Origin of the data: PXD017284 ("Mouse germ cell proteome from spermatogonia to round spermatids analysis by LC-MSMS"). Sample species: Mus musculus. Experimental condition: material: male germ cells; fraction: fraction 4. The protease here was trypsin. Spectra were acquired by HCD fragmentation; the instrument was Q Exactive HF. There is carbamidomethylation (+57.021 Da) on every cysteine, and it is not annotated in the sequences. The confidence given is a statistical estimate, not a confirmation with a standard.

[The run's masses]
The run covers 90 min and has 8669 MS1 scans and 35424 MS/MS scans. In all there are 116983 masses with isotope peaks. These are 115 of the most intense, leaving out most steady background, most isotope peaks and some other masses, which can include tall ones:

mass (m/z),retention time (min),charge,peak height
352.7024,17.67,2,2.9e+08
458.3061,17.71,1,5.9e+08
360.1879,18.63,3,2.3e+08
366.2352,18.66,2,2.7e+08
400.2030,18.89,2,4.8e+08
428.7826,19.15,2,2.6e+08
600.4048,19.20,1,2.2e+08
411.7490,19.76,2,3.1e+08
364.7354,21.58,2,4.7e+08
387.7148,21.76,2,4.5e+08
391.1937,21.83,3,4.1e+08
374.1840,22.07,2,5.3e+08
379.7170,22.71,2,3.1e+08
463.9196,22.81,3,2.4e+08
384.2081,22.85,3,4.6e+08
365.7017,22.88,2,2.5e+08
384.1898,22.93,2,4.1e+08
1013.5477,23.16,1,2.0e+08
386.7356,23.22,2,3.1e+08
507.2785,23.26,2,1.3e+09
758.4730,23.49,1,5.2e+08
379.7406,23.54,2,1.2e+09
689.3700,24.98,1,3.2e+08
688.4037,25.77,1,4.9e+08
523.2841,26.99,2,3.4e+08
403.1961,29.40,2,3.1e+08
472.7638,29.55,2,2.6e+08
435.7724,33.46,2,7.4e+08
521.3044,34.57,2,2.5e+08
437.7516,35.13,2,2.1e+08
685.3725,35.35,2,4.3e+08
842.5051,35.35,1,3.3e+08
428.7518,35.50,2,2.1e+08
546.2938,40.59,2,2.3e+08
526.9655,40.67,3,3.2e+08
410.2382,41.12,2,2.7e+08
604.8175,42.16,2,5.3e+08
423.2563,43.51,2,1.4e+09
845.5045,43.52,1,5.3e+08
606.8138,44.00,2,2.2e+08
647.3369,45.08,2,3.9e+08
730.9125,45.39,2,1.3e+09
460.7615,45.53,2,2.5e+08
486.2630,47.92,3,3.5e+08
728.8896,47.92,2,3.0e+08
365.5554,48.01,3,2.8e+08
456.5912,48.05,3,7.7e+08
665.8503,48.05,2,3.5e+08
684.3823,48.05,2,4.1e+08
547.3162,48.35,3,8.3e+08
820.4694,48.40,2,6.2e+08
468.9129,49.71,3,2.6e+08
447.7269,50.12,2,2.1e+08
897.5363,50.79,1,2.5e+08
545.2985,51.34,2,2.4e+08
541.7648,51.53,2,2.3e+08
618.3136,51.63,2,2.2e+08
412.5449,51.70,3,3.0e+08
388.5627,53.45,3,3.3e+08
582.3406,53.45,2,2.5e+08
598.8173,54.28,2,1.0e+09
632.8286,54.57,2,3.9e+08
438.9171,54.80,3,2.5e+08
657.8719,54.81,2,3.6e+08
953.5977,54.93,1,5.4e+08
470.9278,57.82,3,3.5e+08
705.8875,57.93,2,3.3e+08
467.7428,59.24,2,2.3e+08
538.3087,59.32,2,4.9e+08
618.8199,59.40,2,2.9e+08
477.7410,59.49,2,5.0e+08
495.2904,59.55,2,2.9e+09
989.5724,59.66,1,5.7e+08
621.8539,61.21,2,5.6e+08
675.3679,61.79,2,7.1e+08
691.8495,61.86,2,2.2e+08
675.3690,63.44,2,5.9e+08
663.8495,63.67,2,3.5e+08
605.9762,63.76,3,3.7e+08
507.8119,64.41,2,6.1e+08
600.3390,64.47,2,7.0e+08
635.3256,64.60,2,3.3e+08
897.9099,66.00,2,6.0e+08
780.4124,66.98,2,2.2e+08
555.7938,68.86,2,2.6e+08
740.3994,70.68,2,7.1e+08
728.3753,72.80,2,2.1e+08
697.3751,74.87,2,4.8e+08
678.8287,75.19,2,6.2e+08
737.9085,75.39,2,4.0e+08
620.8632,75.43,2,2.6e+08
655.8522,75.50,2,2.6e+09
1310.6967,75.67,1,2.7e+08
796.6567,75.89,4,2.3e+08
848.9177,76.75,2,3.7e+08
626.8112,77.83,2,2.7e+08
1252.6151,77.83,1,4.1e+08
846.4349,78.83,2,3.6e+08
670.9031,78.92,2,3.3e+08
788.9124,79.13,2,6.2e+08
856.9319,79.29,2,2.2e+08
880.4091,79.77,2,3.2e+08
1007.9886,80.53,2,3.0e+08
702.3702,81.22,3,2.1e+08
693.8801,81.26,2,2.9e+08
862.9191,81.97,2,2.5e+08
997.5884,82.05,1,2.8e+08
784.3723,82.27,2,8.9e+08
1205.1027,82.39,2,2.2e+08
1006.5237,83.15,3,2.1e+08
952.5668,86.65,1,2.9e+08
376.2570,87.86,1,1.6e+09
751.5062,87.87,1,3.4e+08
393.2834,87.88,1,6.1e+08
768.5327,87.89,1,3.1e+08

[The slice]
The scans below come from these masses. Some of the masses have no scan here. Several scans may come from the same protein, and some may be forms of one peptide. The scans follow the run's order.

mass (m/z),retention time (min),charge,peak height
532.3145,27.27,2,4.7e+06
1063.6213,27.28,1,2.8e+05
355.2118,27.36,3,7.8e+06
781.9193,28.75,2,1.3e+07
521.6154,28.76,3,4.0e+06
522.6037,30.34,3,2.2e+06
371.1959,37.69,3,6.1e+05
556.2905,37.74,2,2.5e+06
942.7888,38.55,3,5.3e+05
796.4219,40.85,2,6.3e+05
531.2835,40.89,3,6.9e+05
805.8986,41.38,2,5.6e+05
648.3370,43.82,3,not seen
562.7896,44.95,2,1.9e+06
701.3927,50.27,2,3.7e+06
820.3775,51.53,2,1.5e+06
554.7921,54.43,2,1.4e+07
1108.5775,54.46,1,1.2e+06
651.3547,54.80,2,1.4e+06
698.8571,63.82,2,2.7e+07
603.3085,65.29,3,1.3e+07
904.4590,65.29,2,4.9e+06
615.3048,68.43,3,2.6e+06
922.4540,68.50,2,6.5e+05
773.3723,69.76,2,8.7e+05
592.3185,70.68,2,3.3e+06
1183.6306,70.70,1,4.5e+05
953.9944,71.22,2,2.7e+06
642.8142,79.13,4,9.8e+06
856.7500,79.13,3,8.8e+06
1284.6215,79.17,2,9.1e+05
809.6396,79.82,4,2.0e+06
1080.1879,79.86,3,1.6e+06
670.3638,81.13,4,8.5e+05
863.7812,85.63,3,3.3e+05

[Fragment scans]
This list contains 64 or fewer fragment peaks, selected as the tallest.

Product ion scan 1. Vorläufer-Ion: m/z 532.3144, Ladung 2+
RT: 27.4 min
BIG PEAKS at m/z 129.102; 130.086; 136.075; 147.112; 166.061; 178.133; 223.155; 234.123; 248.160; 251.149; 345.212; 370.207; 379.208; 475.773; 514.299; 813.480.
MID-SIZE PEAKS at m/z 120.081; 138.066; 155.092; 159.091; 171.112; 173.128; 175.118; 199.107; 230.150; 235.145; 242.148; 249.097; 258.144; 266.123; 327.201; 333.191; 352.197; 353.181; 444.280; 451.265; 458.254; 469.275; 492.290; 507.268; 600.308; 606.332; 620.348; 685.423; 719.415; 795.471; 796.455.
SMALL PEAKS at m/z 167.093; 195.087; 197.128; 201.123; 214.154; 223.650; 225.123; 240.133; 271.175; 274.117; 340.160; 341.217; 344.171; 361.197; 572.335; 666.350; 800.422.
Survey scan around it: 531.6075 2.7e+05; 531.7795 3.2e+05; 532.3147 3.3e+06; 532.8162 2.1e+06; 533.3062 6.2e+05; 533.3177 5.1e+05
Call: LHQLQVPTK
Conf.: near certain, 99%
Peak identities: 251.149 b2, 345.212 y3, 147.112 y1, 223.155 a2, 379.208 b3, 475.773 y8++, 813.480 y7, 370.207 int QLQ, 129.102 y1-H2O, 248.160 y2, 130.086 y1-NH3, 266.123 int HQ, 685.423 y6, 444.280 y4, 796.455 y7-NH3, 242.148 int QL, 327.201 y3-H2O, 620.348 b5, 719.415 b6, 171.112 int PT-CO, 199.107 int PT, 507.268 int HQLQ, 469.275 int QLQV, 230.150 y2-H2O, 795.471 y7-H2O, 492.290 b4, 572.335 y5, 197.128 int VP, 361.197 b3-H2O, 341.217 int LQV, 214.154 int QL-CO

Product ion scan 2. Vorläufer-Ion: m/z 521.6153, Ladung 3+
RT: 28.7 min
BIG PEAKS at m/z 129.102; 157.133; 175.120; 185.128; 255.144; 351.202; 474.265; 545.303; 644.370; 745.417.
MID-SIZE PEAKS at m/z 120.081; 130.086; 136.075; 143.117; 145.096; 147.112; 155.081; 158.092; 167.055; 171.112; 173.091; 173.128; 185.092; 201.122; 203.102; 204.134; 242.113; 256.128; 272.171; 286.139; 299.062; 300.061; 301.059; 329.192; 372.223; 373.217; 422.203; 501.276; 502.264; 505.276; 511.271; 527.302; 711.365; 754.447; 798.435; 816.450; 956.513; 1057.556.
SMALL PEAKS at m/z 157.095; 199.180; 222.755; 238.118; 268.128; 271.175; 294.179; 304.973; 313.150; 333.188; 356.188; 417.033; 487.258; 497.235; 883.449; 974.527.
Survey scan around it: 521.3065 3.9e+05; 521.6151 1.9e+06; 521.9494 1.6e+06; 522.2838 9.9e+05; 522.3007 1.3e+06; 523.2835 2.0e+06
Call: IATTTTGTATVATTPR
Conf.: near certain, 99%
Peak identities: 545.303 y5, 474.265 y4, 644.370 y6, 185.128 b2, 255.144 y2-NH3, 157.133 a2, 175.120 y1, 745.417 y7, 173.128 int TV-CO, 185.092 int TT-H2O, 272.171 y2, 373.217 y3, 143.117 int VA-CO, 203.102 int TT, 956.513 y10-H2O, 816.450 y8, 173.091 int AT, 145.096 int AT-CO, 158.092 y1-NH3, 201.122 int TV, 171.112 int VA, 798.435 y8-H2O, 1057.556 y11-H2O, 155.081 int AT-H2O, 974.527 y10, 356.188 y3-NH3

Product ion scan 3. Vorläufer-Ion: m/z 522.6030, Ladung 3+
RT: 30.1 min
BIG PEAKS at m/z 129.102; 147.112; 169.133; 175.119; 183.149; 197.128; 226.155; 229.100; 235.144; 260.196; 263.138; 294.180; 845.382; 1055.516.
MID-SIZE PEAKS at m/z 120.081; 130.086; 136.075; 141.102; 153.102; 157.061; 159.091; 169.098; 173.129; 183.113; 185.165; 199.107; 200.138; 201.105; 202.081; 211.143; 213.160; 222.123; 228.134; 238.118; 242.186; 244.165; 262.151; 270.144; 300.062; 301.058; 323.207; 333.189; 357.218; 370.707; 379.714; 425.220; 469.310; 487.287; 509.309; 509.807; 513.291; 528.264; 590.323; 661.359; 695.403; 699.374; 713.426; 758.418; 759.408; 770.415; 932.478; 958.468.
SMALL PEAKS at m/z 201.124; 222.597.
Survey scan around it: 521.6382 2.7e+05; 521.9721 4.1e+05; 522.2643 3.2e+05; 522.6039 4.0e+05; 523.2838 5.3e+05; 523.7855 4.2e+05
Call: SNPVIPISSSNHSAR
Conf.: very likely, 90%
Peak identities: 175.119 y1, 845.382 y8, 1055.516 y10, 528.264 y10++, 590.323 b6-H2O, 202.081 b2, 958.468 y9, 333.189 y3

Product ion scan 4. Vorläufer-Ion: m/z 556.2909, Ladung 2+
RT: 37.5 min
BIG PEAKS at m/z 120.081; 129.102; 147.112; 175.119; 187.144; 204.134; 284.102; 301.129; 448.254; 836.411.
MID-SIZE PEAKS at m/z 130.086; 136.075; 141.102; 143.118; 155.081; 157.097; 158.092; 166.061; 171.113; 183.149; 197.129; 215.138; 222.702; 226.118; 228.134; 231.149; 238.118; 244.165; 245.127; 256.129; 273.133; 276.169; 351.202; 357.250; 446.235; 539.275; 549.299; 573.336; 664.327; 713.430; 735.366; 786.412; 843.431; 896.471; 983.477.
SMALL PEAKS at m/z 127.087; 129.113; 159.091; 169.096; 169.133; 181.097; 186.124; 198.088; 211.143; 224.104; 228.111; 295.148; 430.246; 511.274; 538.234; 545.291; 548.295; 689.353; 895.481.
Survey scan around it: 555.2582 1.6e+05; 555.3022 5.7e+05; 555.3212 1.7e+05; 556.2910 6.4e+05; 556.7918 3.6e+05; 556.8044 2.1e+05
Call: KFTADTPFGK
Conf.: near certain, 99%
Peak identities: 129.102 y1-H2O, 448.254 b4, 120.081 imm. F, 836.411 y8, 204.134 y2, 147.112 y1, 130.086 y1-NH3, 549.299 y5, 983.477 y9, 664.327 b6, 735.366 y7, 276.169 b2, 351.202 y3, 430.246 b4-H2O, 186.124 y2-H2O

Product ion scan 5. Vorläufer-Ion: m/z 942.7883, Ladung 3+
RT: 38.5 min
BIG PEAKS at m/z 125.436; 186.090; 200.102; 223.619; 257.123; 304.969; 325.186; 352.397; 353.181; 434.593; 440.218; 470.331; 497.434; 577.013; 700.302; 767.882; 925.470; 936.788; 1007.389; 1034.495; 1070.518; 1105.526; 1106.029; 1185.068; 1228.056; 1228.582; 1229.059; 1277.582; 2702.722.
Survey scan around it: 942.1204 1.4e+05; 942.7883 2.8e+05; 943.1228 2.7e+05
Call: QAGLSSAAAPFSSDSPRPTHPSPQSSTR with an M+2 precursor
Conf.: toss-up, 60%
Peak identities: 1034.495 y19++, 1106.029 y21++ M+1, 200.102 b2, 767.882 y14++, 1105.526 y21++, 353.181 b4-NH3, 257.123 b3, 1070.518 b12-H2O

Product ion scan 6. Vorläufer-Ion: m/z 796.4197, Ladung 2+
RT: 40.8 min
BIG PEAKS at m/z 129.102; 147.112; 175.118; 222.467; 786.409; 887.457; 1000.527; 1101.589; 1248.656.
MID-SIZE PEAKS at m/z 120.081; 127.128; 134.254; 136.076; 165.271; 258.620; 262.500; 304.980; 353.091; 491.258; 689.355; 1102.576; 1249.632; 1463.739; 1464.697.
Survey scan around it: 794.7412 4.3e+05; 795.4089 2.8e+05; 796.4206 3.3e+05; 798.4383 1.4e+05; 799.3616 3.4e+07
Call: KSQFTITPGSEQIR
Conf.: near certain, 99%
Peak identities: 786.409 y7, 1101.589 y10, 887.457 y8, 1000.527 y9, 175.118 y1, 1248.656 y11, 1463.739 y13, 491.258 b4, 120.081 imm. F, 689.355 y6

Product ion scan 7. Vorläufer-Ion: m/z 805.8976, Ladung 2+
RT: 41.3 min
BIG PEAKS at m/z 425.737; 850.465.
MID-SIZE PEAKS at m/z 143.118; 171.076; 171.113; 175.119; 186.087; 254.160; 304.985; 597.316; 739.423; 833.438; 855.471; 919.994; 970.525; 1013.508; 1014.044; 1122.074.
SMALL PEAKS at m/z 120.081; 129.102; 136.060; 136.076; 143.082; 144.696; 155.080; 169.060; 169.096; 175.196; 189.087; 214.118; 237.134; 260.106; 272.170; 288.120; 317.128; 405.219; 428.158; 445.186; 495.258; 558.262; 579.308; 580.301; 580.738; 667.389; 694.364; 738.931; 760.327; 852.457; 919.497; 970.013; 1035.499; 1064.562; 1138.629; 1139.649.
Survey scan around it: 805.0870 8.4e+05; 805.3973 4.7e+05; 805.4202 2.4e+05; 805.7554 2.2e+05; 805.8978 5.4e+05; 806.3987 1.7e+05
Call: GQMQISDPRPPMPR with an M+1 precursor
Conf.: near certain, 99%
Peak identities: 425.737 y7++, 850.465 y7, 597.316 y5, 254.160 y2-H2O, 175.119 y1, 186.087 b2, 833.438 y7-NH3, 445.186 b4, 260.106 int QM, 272.170 y2, 317.128 b3, 579.308 int PRPPM, 1035.499 y9-NH3, 558.262 b5, 428.158 b4-NH3, 760.327 b7, 169.060 b2-NH3

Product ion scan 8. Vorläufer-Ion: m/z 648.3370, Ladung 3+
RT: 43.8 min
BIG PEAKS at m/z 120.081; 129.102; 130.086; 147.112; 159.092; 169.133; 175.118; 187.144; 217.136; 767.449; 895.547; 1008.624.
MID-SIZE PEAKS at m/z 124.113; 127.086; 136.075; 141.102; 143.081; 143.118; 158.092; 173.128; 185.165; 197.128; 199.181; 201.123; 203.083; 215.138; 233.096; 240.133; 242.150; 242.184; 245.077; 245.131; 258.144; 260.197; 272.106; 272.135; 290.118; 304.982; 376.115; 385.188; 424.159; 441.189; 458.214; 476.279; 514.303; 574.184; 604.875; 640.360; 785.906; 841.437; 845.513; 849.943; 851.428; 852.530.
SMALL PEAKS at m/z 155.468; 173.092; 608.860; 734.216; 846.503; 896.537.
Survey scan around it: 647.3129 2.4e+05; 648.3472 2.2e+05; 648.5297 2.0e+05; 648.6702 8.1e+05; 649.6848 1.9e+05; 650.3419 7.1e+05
Call: LMEDMDTVIKPRPQAAK
Conf.: very likely, 90%
Peak identities: 129.102 y1-H2O, 217.136 a2, 767.449 y7, 147.112 y1, 1008.624 y9, 895.547 y8, 130.086 y1-NH3, 245.131 b2, 849.943 y15++, 604.875 y11++, 201.123 y2-NH3, 376.115 int MED, 841.437 y15-NH3++

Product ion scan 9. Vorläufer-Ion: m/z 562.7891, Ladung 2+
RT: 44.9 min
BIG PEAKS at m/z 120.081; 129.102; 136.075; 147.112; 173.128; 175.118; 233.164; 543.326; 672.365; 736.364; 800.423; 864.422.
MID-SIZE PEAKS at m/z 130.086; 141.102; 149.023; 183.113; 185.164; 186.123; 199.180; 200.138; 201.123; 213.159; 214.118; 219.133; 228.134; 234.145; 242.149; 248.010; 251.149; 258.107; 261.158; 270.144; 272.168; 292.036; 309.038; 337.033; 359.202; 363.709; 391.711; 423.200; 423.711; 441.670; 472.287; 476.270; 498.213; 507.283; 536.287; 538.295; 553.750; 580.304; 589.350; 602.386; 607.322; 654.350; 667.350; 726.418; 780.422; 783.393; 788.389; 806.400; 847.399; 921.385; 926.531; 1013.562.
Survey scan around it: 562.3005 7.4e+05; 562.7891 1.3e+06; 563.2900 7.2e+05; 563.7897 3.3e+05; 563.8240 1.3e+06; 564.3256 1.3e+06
Call: FLQEALTM(+15.99)R
Conf.: near certain, 99%
Peak identities: 120.081 imm. F, 233.164 a2, 800.423 y7-CH4SO, 672.365 y6-CH4SO, 543.326 y5-CH4SO, 175.118 y1, 736.364 y6, 864.422 y7, 607.322 y5, 423.200 y3, 359.202 y3-CH4SO, 423.711 y7-H2O++, 261.158 b2, 472.287 y4-CH4SO, 536.287 y4, 847.399 y7-NH3

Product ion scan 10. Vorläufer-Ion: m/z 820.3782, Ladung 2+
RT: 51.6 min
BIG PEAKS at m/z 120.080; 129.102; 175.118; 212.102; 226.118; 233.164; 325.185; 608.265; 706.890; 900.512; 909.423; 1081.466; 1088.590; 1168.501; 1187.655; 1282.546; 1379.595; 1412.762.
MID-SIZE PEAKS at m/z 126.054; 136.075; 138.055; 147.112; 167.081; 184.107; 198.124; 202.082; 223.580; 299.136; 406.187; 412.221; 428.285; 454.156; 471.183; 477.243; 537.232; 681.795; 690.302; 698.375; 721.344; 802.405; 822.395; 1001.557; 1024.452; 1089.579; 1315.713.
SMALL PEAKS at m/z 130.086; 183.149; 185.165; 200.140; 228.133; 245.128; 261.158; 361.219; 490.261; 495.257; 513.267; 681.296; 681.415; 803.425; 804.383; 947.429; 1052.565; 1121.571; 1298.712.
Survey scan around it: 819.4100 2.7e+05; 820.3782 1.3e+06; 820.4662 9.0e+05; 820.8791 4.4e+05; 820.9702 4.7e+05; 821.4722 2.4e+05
Call: FLPNSGDSTLAMCAR
Conf.: near certain, 99%
Peak identities: 325.185 int LPN, 1168.501 y11, 909.423 y8, 175.118 y1, 120.080 imm. F, 608.265 y5, 1379.595 y13, 1282.546 y12, 1081.466 y10, 233.164 a2, 690.302 y13++, 721.344 y6, 537.232 y4, 299.136 int PNS, 822.395 y7, 1024.452 y9, 406.187 y3, 471.183 int PNSGD, 681.795 y13-NH3++, 804.383 y7-H2O, 261.158 b2, 681.296 y13-H2O++
Further peaks fit a co-eluting peptide: KVPQVSTPTLVEVSR [z=2] - 361.219 y3, 490.261 y4, 900.512 y8, 1001.557 y9, 1088.590 y10, 1187.655 y11, 1315.713 y12, 1412.762 y13

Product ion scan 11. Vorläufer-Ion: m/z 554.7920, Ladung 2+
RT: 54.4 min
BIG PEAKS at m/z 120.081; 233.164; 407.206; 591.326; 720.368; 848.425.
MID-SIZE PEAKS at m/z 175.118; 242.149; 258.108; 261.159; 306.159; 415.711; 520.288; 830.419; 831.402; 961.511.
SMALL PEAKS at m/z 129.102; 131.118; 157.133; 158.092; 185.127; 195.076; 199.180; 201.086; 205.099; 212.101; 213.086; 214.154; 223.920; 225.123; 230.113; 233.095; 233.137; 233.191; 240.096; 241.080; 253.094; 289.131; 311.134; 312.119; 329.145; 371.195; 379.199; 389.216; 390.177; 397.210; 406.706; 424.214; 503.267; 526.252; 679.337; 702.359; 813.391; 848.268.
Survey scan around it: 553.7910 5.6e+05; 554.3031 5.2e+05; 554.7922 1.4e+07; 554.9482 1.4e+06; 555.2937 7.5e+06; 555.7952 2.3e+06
Compared with scan 9, this peptide measures about 15.99 Da lighter. The peaks in common include scan 9's b2 and y1. Moved by the same mass: scan 9's y3 to 407.206, y4 to 520.288, y5 to 591.326, y6 to 720.368, y7 to 848.425.
Call: FLQEALTMR
Conf.: near certain, 99%
Peak identities: 120.081 imm. F, 848.425 y7, 233.164 a2, 720.368 y6, 591.326 y5, 407.206 y3, 415.711 y7-H2O++, 175.118 y1, 831.402 y7-NH3, 520.288 y4, 261.159 b2, 306.159 y2, 258.108 int QE, 242.149 int LQ, 961.511 y8, 830.419 y7-H2O, 289.131 y2-NH3, 329.145 int QEA, 390.177 y3-NH3, 702.359 y6-H2O, 389.216 b3, 240.096 int QE-H2O, 158.092 y1-NH3, 311.134 int QEA-H2O, 233.095 int TM, 157.133 int AL-CO, 230.113 int QE-CO, 201.086 int EA, 503.267 y4-NH3, 214.154 int LQ-CO, 205.099 int TM-CO, 185.127 int AL

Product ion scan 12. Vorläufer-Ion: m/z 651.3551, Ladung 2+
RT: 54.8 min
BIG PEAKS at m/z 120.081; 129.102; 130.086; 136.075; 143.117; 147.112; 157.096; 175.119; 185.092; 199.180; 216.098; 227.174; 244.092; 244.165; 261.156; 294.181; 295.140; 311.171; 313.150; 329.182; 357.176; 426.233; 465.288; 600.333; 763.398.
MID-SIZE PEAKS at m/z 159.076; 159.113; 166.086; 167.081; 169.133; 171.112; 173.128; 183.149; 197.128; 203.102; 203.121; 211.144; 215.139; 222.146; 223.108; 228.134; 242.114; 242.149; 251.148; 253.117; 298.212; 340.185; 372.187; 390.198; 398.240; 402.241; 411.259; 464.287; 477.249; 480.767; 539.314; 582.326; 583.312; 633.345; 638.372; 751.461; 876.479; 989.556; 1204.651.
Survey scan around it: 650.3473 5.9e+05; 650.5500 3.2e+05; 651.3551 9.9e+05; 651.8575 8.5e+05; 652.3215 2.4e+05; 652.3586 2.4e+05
Call: PSQLLYPLENK
Conf.: near certain, 99%
Peak identities: 600.333 y5, 129.102 y1-H2O, 147.112 y1, 329.182 int SQL, 313.150 b3, 136.075 imm. Y, 295.140 b3-H2O, 763.398 y6, 261.156 y2, 311.171 int SQL-H2O, 357.176 int LEN, 130.086 y1-NH3, 426.233 b4, 185.092 b2, 157.096 a2, 340.185 int PLE, 876.479 y7, 539.314 b5, 372.187 y3-H2O, 583.312 y5-NH3, 390.198 y3, 989.556 y8, 398.240 a4, 167.081 b2-H2O, 582.326 y5-H2O, 1204.651 y10

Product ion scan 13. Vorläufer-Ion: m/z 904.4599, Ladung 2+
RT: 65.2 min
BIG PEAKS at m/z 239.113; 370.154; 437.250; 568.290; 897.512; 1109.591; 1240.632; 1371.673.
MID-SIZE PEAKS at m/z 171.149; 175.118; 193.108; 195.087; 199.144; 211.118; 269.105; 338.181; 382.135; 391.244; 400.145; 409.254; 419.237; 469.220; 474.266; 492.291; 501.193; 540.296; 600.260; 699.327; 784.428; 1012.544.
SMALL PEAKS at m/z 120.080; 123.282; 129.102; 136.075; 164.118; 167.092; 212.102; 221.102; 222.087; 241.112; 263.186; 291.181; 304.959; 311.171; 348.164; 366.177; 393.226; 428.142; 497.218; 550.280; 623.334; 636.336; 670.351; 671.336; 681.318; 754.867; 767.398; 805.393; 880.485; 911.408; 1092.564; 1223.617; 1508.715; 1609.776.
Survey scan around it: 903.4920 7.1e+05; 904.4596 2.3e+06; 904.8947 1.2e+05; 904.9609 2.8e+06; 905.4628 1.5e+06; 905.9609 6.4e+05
Call: VVTHMMPDLPNVGLER
Conf.: near certain, 99%
Peak identities: 1109.591 y10, 897.512 y8, 1240.632 y11, 1371.673 y12, 568.290 b5, 370.154 int THM, 437.250 b4, 239.113 int TH, 784.428 y7, 409.254 a4, 269.105 int HM, 699.327 b6, 540.296 a5, 175.118 y1, 211.118 int TH-CO, 171.149 a2, 419.237 b4-H2O, 501.193 int THMM, 199.144 b2, 469.220 int VTHM, 1012.544 y9, 400.145 int HMM, 474.266 y4, 338.181 int VTH, 754.867 y13++, 671.336 a6, 241.112 int HM-CO, 880.485 y8-NH3, 221.102 int TH-H2O, 550.280 b5-H2O, 1092.564 y10-NH3, 767.398 y7-NH3, 681.318 b6-H2O, 1609.776 y14, 311.171 int PNV, 636.336 int PDLPNV, 212.102 int PN, 670.351 y6-NH3, 911.408 b8, 805.393 y14++

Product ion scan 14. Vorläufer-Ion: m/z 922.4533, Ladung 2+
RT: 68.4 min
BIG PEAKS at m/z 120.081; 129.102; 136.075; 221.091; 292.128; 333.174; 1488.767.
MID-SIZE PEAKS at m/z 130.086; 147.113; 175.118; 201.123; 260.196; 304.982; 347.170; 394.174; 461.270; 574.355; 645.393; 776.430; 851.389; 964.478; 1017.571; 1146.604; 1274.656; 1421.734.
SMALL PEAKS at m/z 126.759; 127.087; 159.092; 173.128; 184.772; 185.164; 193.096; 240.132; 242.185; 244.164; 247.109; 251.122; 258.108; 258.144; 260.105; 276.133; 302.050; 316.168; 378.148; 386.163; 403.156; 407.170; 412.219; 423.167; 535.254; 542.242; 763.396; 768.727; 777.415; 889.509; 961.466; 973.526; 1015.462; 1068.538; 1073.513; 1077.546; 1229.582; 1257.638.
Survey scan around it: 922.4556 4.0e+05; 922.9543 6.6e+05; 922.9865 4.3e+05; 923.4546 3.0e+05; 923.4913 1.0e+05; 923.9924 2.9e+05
Call: YGAMFQEQLMALKGEK
Conf.: near certain, 99%
Peak identities: 129.102 y1-H2O, 292.128 b3, 221.091 b2, 120.081 imm. F, 333.174 y3, 136.075 imm. Y, 461.270 y4, 147.113 y1, 1146.604 y10, 776.430 y7, 645.393 y6, 1421.734 y12, 574.355 y5, 1274.656 y11, 130.086 y1-NH3, 1017.571 y9, 276.133 int FQ, 258.108 int QE, 1257.638 y11-NH3, 889.509 y8, 260.105 int GAM, 386.163 int QEQ, 193.096 a2, 407.170 int MFQ, 316.168 int LMA, 423.167 b4, 242.185 int LK, 258.144 y2-H2O
Further peaks fit a co-eluting peptide: DLKPSNLLLNTTCDLK [z=2] - 260.196 y2, 535.254 y4, 851.389 y7, 964.478 y8, 1488.767 y13

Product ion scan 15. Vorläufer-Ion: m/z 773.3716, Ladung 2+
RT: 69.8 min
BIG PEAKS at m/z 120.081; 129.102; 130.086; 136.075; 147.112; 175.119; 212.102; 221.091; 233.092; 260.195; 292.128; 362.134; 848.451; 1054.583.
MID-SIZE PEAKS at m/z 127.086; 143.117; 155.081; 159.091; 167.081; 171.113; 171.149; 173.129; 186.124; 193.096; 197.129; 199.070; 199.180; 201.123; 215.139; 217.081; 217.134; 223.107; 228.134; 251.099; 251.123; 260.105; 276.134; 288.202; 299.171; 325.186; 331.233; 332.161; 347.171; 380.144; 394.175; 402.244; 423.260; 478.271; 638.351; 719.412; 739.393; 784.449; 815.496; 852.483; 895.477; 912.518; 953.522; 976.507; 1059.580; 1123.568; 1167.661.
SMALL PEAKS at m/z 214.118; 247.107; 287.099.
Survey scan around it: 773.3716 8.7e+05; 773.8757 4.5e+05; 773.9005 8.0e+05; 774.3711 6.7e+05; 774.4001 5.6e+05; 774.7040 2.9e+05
Relative to scan 14, this peptide measures about 298.16 Da lighter. Shared peaks include that scan's b2, b3 and y1. Shifted by that mass: that scan's y7 to 478.271 (y4 here), y9 to 719.412 (y6 here), y10 to 848.451 (y7 here), y11 to 976.507 (y8 here), y12 to 1123.568 (y9 here).
Call: YGAMFQEQLM(+15.99)ALK
Conf.: near certain, 99%
Peak identities: 136.075 imm. Y, 292.128 b3, 221.091 b2, 120.081 imm. F, 147.112 y1, 129.102 y1-H2O, 130.086 y1-NH3, 848.451 y7, 260.195 y2, 1059.580 y9-CH4SO, 1123.568 y9, 912.518 y8-CH4SO, 193.096 a2, 478.271 y4, 276.134 int FQ, 331.233 y3, 260.105 int GAM, 332.161 int LM(+15.99)A, 719.412 y6, 784.449 y7-CH4SO, 976.507 y8
Further peaks fit a co-eluting peptide: YSELTTLTSQYIK [z=2] - 380.144 b3, 423.260 y3, 638.351 y5, 739.393 y6, 852.483 y7, 953.522 y8, 1167.661 y10

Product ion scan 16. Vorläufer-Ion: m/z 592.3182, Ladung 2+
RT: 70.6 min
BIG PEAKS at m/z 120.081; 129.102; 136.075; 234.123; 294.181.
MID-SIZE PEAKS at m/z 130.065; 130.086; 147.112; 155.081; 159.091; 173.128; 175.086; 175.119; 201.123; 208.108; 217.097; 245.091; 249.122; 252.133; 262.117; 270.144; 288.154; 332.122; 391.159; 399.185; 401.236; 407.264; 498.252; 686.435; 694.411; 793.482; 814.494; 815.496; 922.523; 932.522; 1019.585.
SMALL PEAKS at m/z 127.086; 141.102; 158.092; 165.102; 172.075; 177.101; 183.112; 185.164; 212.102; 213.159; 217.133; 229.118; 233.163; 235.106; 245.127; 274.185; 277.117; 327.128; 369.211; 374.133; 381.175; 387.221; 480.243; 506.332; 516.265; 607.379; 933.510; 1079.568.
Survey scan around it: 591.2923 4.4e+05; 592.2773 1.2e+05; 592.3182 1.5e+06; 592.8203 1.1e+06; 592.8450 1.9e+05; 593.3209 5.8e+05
Call: NFEVSTVIFK
Conf.: near certain, 99%
Peak identities: 120.081 imm. F, 234.123 a2, 294.181 y2, 129.102 y1-H2O, 147.112 y1, 262.117 b2, 694.411 y6, 270.144 int VST-H2O, 245.091 b2-NH3, 407.264 y3, 391.159 b3, 793.482 y7, 922.523 y8, 130.086 y1-NH3, 288.154 int VST, 201.123 int TV, 249.122 int FE-CO, 401.236 int STVI, 173.128 int TV-CO, 277.117 int FE, 374.133 b3-NH3, 213.159 int VI, 506.332 y4, 185.164 int VI-CO, 607.379 y5, 229.118 int EV, 387.221 int VSTV, 183.112 int TV-H2O

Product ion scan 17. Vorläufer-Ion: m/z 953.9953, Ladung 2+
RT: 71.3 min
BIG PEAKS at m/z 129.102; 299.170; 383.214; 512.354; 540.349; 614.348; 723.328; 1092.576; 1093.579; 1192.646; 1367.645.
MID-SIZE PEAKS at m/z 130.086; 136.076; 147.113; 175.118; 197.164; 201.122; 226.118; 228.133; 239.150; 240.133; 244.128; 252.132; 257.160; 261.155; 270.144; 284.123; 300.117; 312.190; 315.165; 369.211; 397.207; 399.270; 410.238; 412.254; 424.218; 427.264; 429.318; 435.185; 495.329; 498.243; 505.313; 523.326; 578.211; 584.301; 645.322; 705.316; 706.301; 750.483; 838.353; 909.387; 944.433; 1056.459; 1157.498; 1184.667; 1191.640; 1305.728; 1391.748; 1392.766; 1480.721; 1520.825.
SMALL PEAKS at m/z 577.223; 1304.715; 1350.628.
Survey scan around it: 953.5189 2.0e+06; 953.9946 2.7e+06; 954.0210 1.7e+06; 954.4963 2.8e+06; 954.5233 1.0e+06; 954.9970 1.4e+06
Call: KQGLLPLTFADPSDYNK
Conf.: near certain, 99%
Peak identities: 723.328 y6, 1367.645 y12, 540.349 b5, 129.102 y1-H2O, 299.170 int QGL, 512.354 a5, 1184.667 b11, 261.155 y2, 424.218 y3, 645.322 int PLTFAD, 427.264 b4, 300.117 int DPS, 240.133 b2-NH3, 410.238 b4-NH3, 706.301 y6-NH3, 412.254 int QGLL, 1157.498 y10, 523.326 b5-NH3, 147.113 y1, 239.150 b2-H2O, 136.076 imm. Y, 257.160 b2, 909.387 y8, 435.185 int TFAD, 838.353 y7, 284.123 int ADP, 705.316 y6-H2O, 1056.459 y9, 1480.721 y13, 244.128 y2-NH3, 399.270 a4, 312.190 int PLT, 750.483 b7, 130.086 y1-NH3, 577.223 int PSDYN, 1350.628 y12-NH3

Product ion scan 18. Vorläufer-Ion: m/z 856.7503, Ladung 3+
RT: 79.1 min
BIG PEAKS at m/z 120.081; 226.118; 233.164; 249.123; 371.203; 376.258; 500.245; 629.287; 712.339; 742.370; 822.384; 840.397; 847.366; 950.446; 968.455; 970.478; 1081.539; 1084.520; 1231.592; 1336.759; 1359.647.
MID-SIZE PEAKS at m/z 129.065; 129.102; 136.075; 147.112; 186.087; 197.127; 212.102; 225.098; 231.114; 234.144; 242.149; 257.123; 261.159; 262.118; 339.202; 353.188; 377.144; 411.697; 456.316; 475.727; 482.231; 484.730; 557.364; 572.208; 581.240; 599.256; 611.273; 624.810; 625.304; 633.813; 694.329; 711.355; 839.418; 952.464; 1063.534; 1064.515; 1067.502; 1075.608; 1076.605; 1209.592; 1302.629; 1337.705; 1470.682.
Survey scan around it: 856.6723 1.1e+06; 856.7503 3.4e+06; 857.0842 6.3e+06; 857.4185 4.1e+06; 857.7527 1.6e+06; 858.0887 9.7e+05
Call: EFANHLQQLQGAFNDLIEEHSK
Conf.: near certain, 99%
Peak identities: 120.081 imm. F, 968.455 b8, 629.287 y5, 1084.520 y9, 371.203 y3, 1359.647 y12, 742.370 y6, 840.397 b7, 970.478 y8, 1231.592 y10, 1081.539 b9, 822.384 b7-H2O, 249.123 a2, 500.245 y4, 712.339 b6, 950.446 b8-H2O, 242.149 int LQ, 694.329 b6-H2O, 484.730 b8++, 129.102 y1-H2O, 234.144 y2, 186.087 int AN, 633.813 b11++, 611.273 y5-H2O, 377.144 int FND, 1209.592 b10, 599.256 b5, 1470.682 y13-NH3, 411.697 b7-H2O++, 1063.534 b9-H2O, 475.727 b8-H2O++, 225.098 int HS, 257.123 int QQ, 1302.629 y11, 952.464 y8-H2O, 1064.515 b9-NH3, 147.112 y1, 482.231 y4-H2O, 581.240 b5-H2O, 262.118 int FN, 624.810 b11-H2O++, 1067.502 y9-NH3, 129.065 int GA, 625.304 b11-NH3++

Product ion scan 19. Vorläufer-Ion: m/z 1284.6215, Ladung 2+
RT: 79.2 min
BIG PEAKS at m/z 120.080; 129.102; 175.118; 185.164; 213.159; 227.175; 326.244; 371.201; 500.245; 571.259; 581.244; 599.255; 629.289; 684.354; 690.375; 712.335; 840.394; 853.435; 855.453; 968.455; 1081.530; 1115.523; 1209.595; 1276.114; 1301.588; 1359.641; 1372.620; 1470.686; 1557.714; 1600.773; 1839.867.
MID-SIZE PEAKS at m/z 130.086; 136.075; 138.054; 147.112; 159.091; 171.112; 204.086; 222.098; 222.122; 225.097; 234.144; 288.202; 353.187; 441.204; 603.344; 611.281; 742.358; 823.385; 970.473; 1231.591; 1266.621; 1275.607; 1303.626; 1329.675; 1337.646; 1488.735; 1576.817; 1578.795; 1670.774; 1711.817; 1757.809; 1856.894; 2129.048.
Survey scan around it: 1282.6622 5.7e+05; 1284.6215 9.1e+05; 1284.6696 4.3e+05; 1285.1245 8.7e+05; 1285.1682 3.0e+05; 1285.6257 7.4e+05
The same neutral mass as scan 18, in a different charge state and at about the same time. The peaks in common include scan 18's y2, y3, y4, y5, y6, y8, y10 and y12.
Call: EFANHLQQLQGAFNDLIEEHSK
Conf.: near certain, 99%
Peak identities: 712.335 b6, 371.201 y3, 968.455 b8, 599.255 b5, 629.289 y5, 840.394 b7, 1359.641 y12, 500.245 y4, 571.259 a5, 120.080 imm. F, 1081.530 b9, 581.244 b5-H2O, 1600.773 y14, 129.102 y1-H2O, 1276.114 precursor-NH3++, 1209.595 b10, 855.453 y7, 1470.686 y13-NH3, 227.175 int LI, 1839.867 y16-NH3, 225.097 int HS, 970.473 y8, 1231.591 y10, 234.144 y2, 147.112 y1, 353.187 y3-H2O, 1266.621 b11, 742.358 y6, 1711.817 y15-NH3, 1856.894 y16, 130.086 y1-NH3, 611.281 y5-H2O, 1337.646 b12, 1275.607 precursor-H2O++
Further peaks fit a co-eluting peptide: VLILGSGGLSIGQAGEFDYSGSQAIK [z=2] - 213.159 b2, 326.244 b3, 603.344 y6, 690.375 y7, 853.435 y8, 1115.523 y10, 1301.588 y12, 1557.714 y15

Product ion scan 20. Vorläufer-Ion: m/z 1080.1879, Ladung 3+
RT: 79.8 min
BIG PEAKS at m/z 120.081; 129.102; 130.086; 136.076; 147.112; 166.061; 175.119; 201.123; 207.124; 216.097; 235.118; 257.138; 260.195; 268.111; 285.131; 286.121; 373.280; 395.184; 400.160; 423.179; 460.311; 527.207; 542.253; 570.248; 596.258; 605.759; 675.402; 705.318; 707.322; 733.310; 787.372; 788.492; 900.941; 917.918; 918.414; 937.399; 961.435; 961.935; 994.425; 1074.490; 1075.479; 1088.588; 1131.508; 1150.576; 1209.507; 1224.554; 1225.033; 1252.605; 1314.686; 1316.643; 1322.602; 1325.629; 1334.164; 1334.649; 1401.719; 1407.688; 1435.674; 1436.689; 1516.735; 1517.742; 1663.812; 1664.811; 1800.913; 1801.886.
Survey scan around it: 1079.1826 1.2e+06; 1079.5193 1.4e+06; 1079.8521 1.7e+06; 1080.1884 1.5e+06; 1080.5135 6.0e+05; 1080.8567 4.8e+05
Call: MGPHFYGFGSQLLHFDSPENADISQSLLK with an M+3 precursor
Conf.: near certain, 99%
Peak identities: 235.118 int PH, 395.184 a4, 570.248 b5, 542.253 a5, 423.179 b4, 1436.689 b13 M+1, 1435.674 b13, 1314.686 y12, 260.195 y2, 147.112 y1, 1401.719 y13, 129.102 y1-H2O, 675.402 y6, 733.310 b6, 1664.811 y15 M+1, 1517.742 y14 M+1, 961.935 b17++ M+1, 788.492 y7, 1516.735 y14, 460.311 y4, 130.086 y1-NH3, 207.124 int PH-CO, 120.081 imm. F, 1322.602 b12, 1663.812 y15, 216.097 int SQ, 373.280 y3, 1209.507 b11, 918.414 b16++ M+1, 527.207 int PENAD, 900.941 y16++, 136.076 imm. Y, 400.160 int HFD, 1407.688 a13, 286.121 b3, 937.399 b8, 917.918 b16++, 596.258 b11-H2O++, 201.123 int IS, 961.435 b17++, 705.318 a6, 285.131 int HF, 994.425 b9, 257.138 int HF-CO, 1131.508 b20++, 1088.588 y10, 1074.490 b19++, 268.111 b3-H2O

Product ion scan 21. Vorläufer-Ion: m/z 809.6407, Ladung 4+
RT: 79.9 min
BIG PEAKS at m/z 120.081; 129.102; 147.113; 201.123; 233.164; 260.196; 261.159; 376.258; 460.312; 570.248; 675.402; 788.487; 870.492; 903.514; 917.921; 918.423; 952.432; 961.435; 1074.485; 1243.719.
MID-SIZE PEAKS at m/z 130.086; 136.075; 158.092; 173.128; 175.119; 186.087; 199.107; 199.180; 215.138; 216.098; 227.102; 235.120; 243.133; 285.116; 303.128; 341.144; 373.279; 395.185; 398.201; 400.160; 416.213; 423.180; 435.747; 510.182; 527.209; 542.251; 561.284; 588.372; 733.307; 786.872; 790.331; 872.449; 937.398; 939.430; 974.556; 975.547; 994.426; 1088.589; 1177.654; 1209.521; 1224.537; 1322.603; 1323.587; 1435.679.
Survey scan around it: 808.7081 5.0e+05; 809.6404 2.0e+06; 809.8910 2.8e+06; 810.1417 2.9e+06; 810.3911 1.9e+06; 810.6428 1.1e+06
Call: MGPHFYGFGSQLLHFDSPENADISQSLLK
Conf.: near certain, 99%
Peak identities: 675.402 y6, 903.514 y8, 120.081 imm. F, 961.435 b17++, 788.487 y7, 952.432 b17-H2O++, 129.102 y1-H2O, 201.123 int IS, 918.423 b16++ M+1, 147.113 y1, 570.248 b5, 1074.485 b19++, 460.312 y4, 260.196 y2, 917.921 b16++, 1435.679 b13, 216.098 int SQ, 341.144 int PEN, 733.307 b6, 227.102 int PE, 423.180 b4, 186.087 int NA, 786.872 b14++, 588.372 y5, 130.086 y1-NH3, 395.185 a4, 136.075 imm. Y, 974.556 y9, 542.251 a5, 937.398 b8, 1088.589 y10, 994.426 b9, 235.120 int PH, 790.331 b7, 303.128 int SQS, 158.092 int NA-CO, 373.279 y3, 1322.603 b12, 199.107 int PE-CO, 1224.537 b22++, 173.128 int IS-CO, 400.160 int HFD, 1209.521 b11, 527.209 int PENAD, 416.213 int ISQS

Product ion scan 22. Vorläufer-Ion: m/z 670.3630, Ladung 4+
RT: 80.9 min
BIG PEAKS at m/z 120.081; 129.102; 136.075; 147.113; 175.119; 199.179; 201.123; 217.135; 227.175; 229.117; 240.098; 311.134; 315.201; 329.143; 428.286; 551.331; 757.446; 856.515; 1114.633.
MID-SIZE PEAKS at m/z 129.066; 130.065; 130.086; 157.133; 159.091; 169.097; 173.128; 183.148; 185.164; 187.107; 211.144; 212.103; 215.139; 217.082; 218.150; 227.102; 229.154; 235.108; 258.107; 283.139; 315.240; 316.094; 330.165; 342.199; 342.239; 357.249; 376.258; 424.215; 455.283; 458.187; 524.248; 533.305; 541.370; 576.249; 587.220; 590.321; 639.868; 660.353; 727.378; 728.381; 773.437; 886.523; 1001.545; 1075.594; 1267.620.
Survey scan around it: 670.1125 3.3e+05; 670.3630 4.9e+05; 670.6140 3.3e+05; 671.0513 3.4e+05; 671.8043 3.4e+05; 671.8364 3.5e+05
Call: EQALSALQLEHTSTQALVSELLPAK with an M+1 precursor
Conf.: very likely, 90%
Peak identities: 315.201 y3, 311.134 b3-H2O, 757.446 y7, 240.098 b2-H2O, 201.123 y2-NH3, 129.102 y1-H2O, 856.515 y8, 147.113 y1, 329.143 b3, 428.286 y4, 218.150 y2, 130.086 y1-NH3, 258.107 b2, 330.165 int SEL, 424.215 b4-H2O, 541.370 y5

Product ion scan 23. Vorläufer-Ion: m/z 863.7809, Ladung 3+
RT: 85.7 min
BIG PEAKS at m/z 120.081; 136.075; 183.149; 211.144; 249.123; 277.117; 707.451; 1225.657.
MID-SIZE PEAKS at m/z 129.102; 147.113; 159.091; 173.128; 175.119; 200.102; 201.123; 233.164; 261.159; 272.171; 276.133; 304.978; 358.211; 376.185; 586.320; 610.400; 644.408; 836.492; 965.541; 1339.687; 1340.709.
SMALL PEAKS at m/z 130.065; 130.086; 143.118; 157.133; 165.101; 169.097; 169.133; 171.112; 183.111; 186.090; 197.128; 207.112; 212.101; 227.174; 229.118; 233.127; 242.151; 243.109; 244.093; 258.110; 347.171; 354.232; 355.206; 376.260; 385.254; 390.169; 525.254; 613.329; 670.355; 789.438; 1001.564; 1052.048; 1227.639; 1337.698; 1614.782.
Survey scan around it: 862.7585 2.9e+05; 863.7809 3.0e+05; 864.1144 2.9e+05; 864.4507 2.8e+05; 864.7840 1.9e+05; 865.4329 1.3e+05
Call: FEPIFLDIFQNPYEEPPKLPR
Conf.: near certain, 99%
Peak identities: 120.081 imm. F, 707.451 y6, 183.149 int PI-CO, 211.144 int PI, 1225.657 y10, 136.075 imm. Y, 249.123 a2, 277.117 b2, 175.119 y1, 358.211 int PIF, 376.185 int FLD, 586.320 int PIFLD, 276.133 int FQ, 233.164 int IF-CO, 272.171 y2, 261.159 int IF, 201.123 int LD-CO, 836.492 y7, 965.541 y8, 1339.687 y11, 610.400 y5, 229.118 int LD, 613.329 y10++, 385.254 y3, 212.101 int NP, 1052.048 y17++, 354.232 y6++, 243.109 int QN, 670.355 y11++

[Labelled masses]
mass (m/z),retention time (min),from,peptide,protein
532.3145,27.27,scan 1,LHQLQVPTK,Ebna1bp2
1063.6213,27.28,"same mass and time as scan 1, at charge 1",LHQLQVPTK,Ebna1bp2
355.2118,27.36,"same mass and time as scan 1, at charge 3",LHQLQVPTK,Ebna1bp2
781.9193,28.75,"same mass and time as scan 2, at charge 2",IATTTTGTATVATTPR,Numa1
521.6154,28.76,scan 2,IATTTTGTATVATTPR,Numa1
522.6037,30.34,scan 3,SNPVIPISSSNHSAR,Cnot4
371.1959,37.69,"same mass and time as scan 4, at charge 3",KFTADTPFGK,Rbl1
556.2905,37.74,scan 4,KFTADTPFGK,Rbl1
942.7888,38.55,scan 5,QAGLSSAAAPFSSDSPRPTHPSPQSSTR with an M+2 precursor (uncertain),"Camsap2, if the peptide is right"
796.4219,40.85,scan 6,KSQFTITPGSEQIR,Aco2
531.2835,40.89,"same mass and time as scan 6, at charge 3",KSQFTITPGSEQIR,Aco2
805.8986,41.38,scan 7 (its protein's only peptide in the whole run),GQMQISDPRPPMPR with an M+1 precursor,Cstf2t (rests on one peptide)
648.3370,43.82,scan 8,LMEDMDTVIKPRPQAAK,Camsap2
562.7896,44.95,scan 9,FLQEALTM(+15.99)R,Ptk2
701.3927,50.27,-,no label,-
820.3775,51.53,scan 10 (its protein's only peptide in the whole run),FLPNSGDSTLAMCAR,Dcaf8 (rests on one peptide)
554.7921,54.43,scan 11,FLQEALTMR,Ptk2
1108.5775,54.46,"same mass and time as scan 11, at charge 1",FLQEALTMR,Ptk2
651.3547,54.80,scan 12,PSQLLYPLENK,Zcchc4
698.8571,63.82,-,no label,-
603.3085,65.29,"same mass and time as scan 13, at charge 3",VVTHMMPDLPNVGLER,Elp3
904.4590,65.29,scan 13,VVTHMMPDLPNVGLER,Elp3
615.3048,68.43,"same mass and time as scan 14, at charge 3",YGAMFQEQLMALKGEK,Numa1
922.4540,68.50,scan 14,YGAMFQEQLMALKGEK,Numa1
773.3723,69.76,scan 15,YGAMFQEQLM(+15.99)ALK,Numa1
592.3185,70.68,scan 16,NFEVSTVIFK,Rbl1
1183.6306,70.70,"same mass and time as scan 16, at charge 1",NFEVSTVIFK,Rbl1
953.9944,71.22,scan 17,KQGLLPLTFADPSDYNK,Aco2
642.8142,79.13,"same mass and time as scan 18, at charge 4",EFANHLQQLQGAFNDLIEEHSK,Numa1
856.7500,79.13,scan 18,EFANHLQQLQGAFNDLIEEHSK,Numa1
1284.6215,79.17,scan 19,EFANHLQQLQGAFNDLIEEHSK,Numa1
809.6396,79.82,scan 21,MGPHFYGFGSQLLHFDSPENADISQSLLK,Gins3
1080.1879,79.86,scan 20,MGPHFYGFGSQLLHFDSPENADISQSLLK with an M+3 precursor,Gins3
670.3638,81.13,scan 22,EQALSALQLEHTSTQALVSELLPAK with an M+1 precursor,Numa1
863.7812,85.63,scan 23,FEPIFLDIFQNPYEEPPKLPR,Rbl1

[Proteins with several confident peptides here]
- Scans 2, 14, 15, 18, 19 and 22: 5 peptides of Nuclear mitotic apparatus protein 1 (Numa1, E9Q7G0). These scans cover residues 327-348, 821-836, 1336-1360 and 2072-2087 of its 2094 residues.
- Scans 4, 16 and 23: 3 peptides of Retinoblastoma-like protein 1 (Rbl1, Q64701). These scans cover residues 128-137, 139-159 and 335-344 of its 1063 residues.
- Scans 6 and 17: 2 peptides of Aconitate hydratase, mitochondrial (Aco2, Q99KI0). These scans cover residues 411-424 and 701-717 of its 780 residues.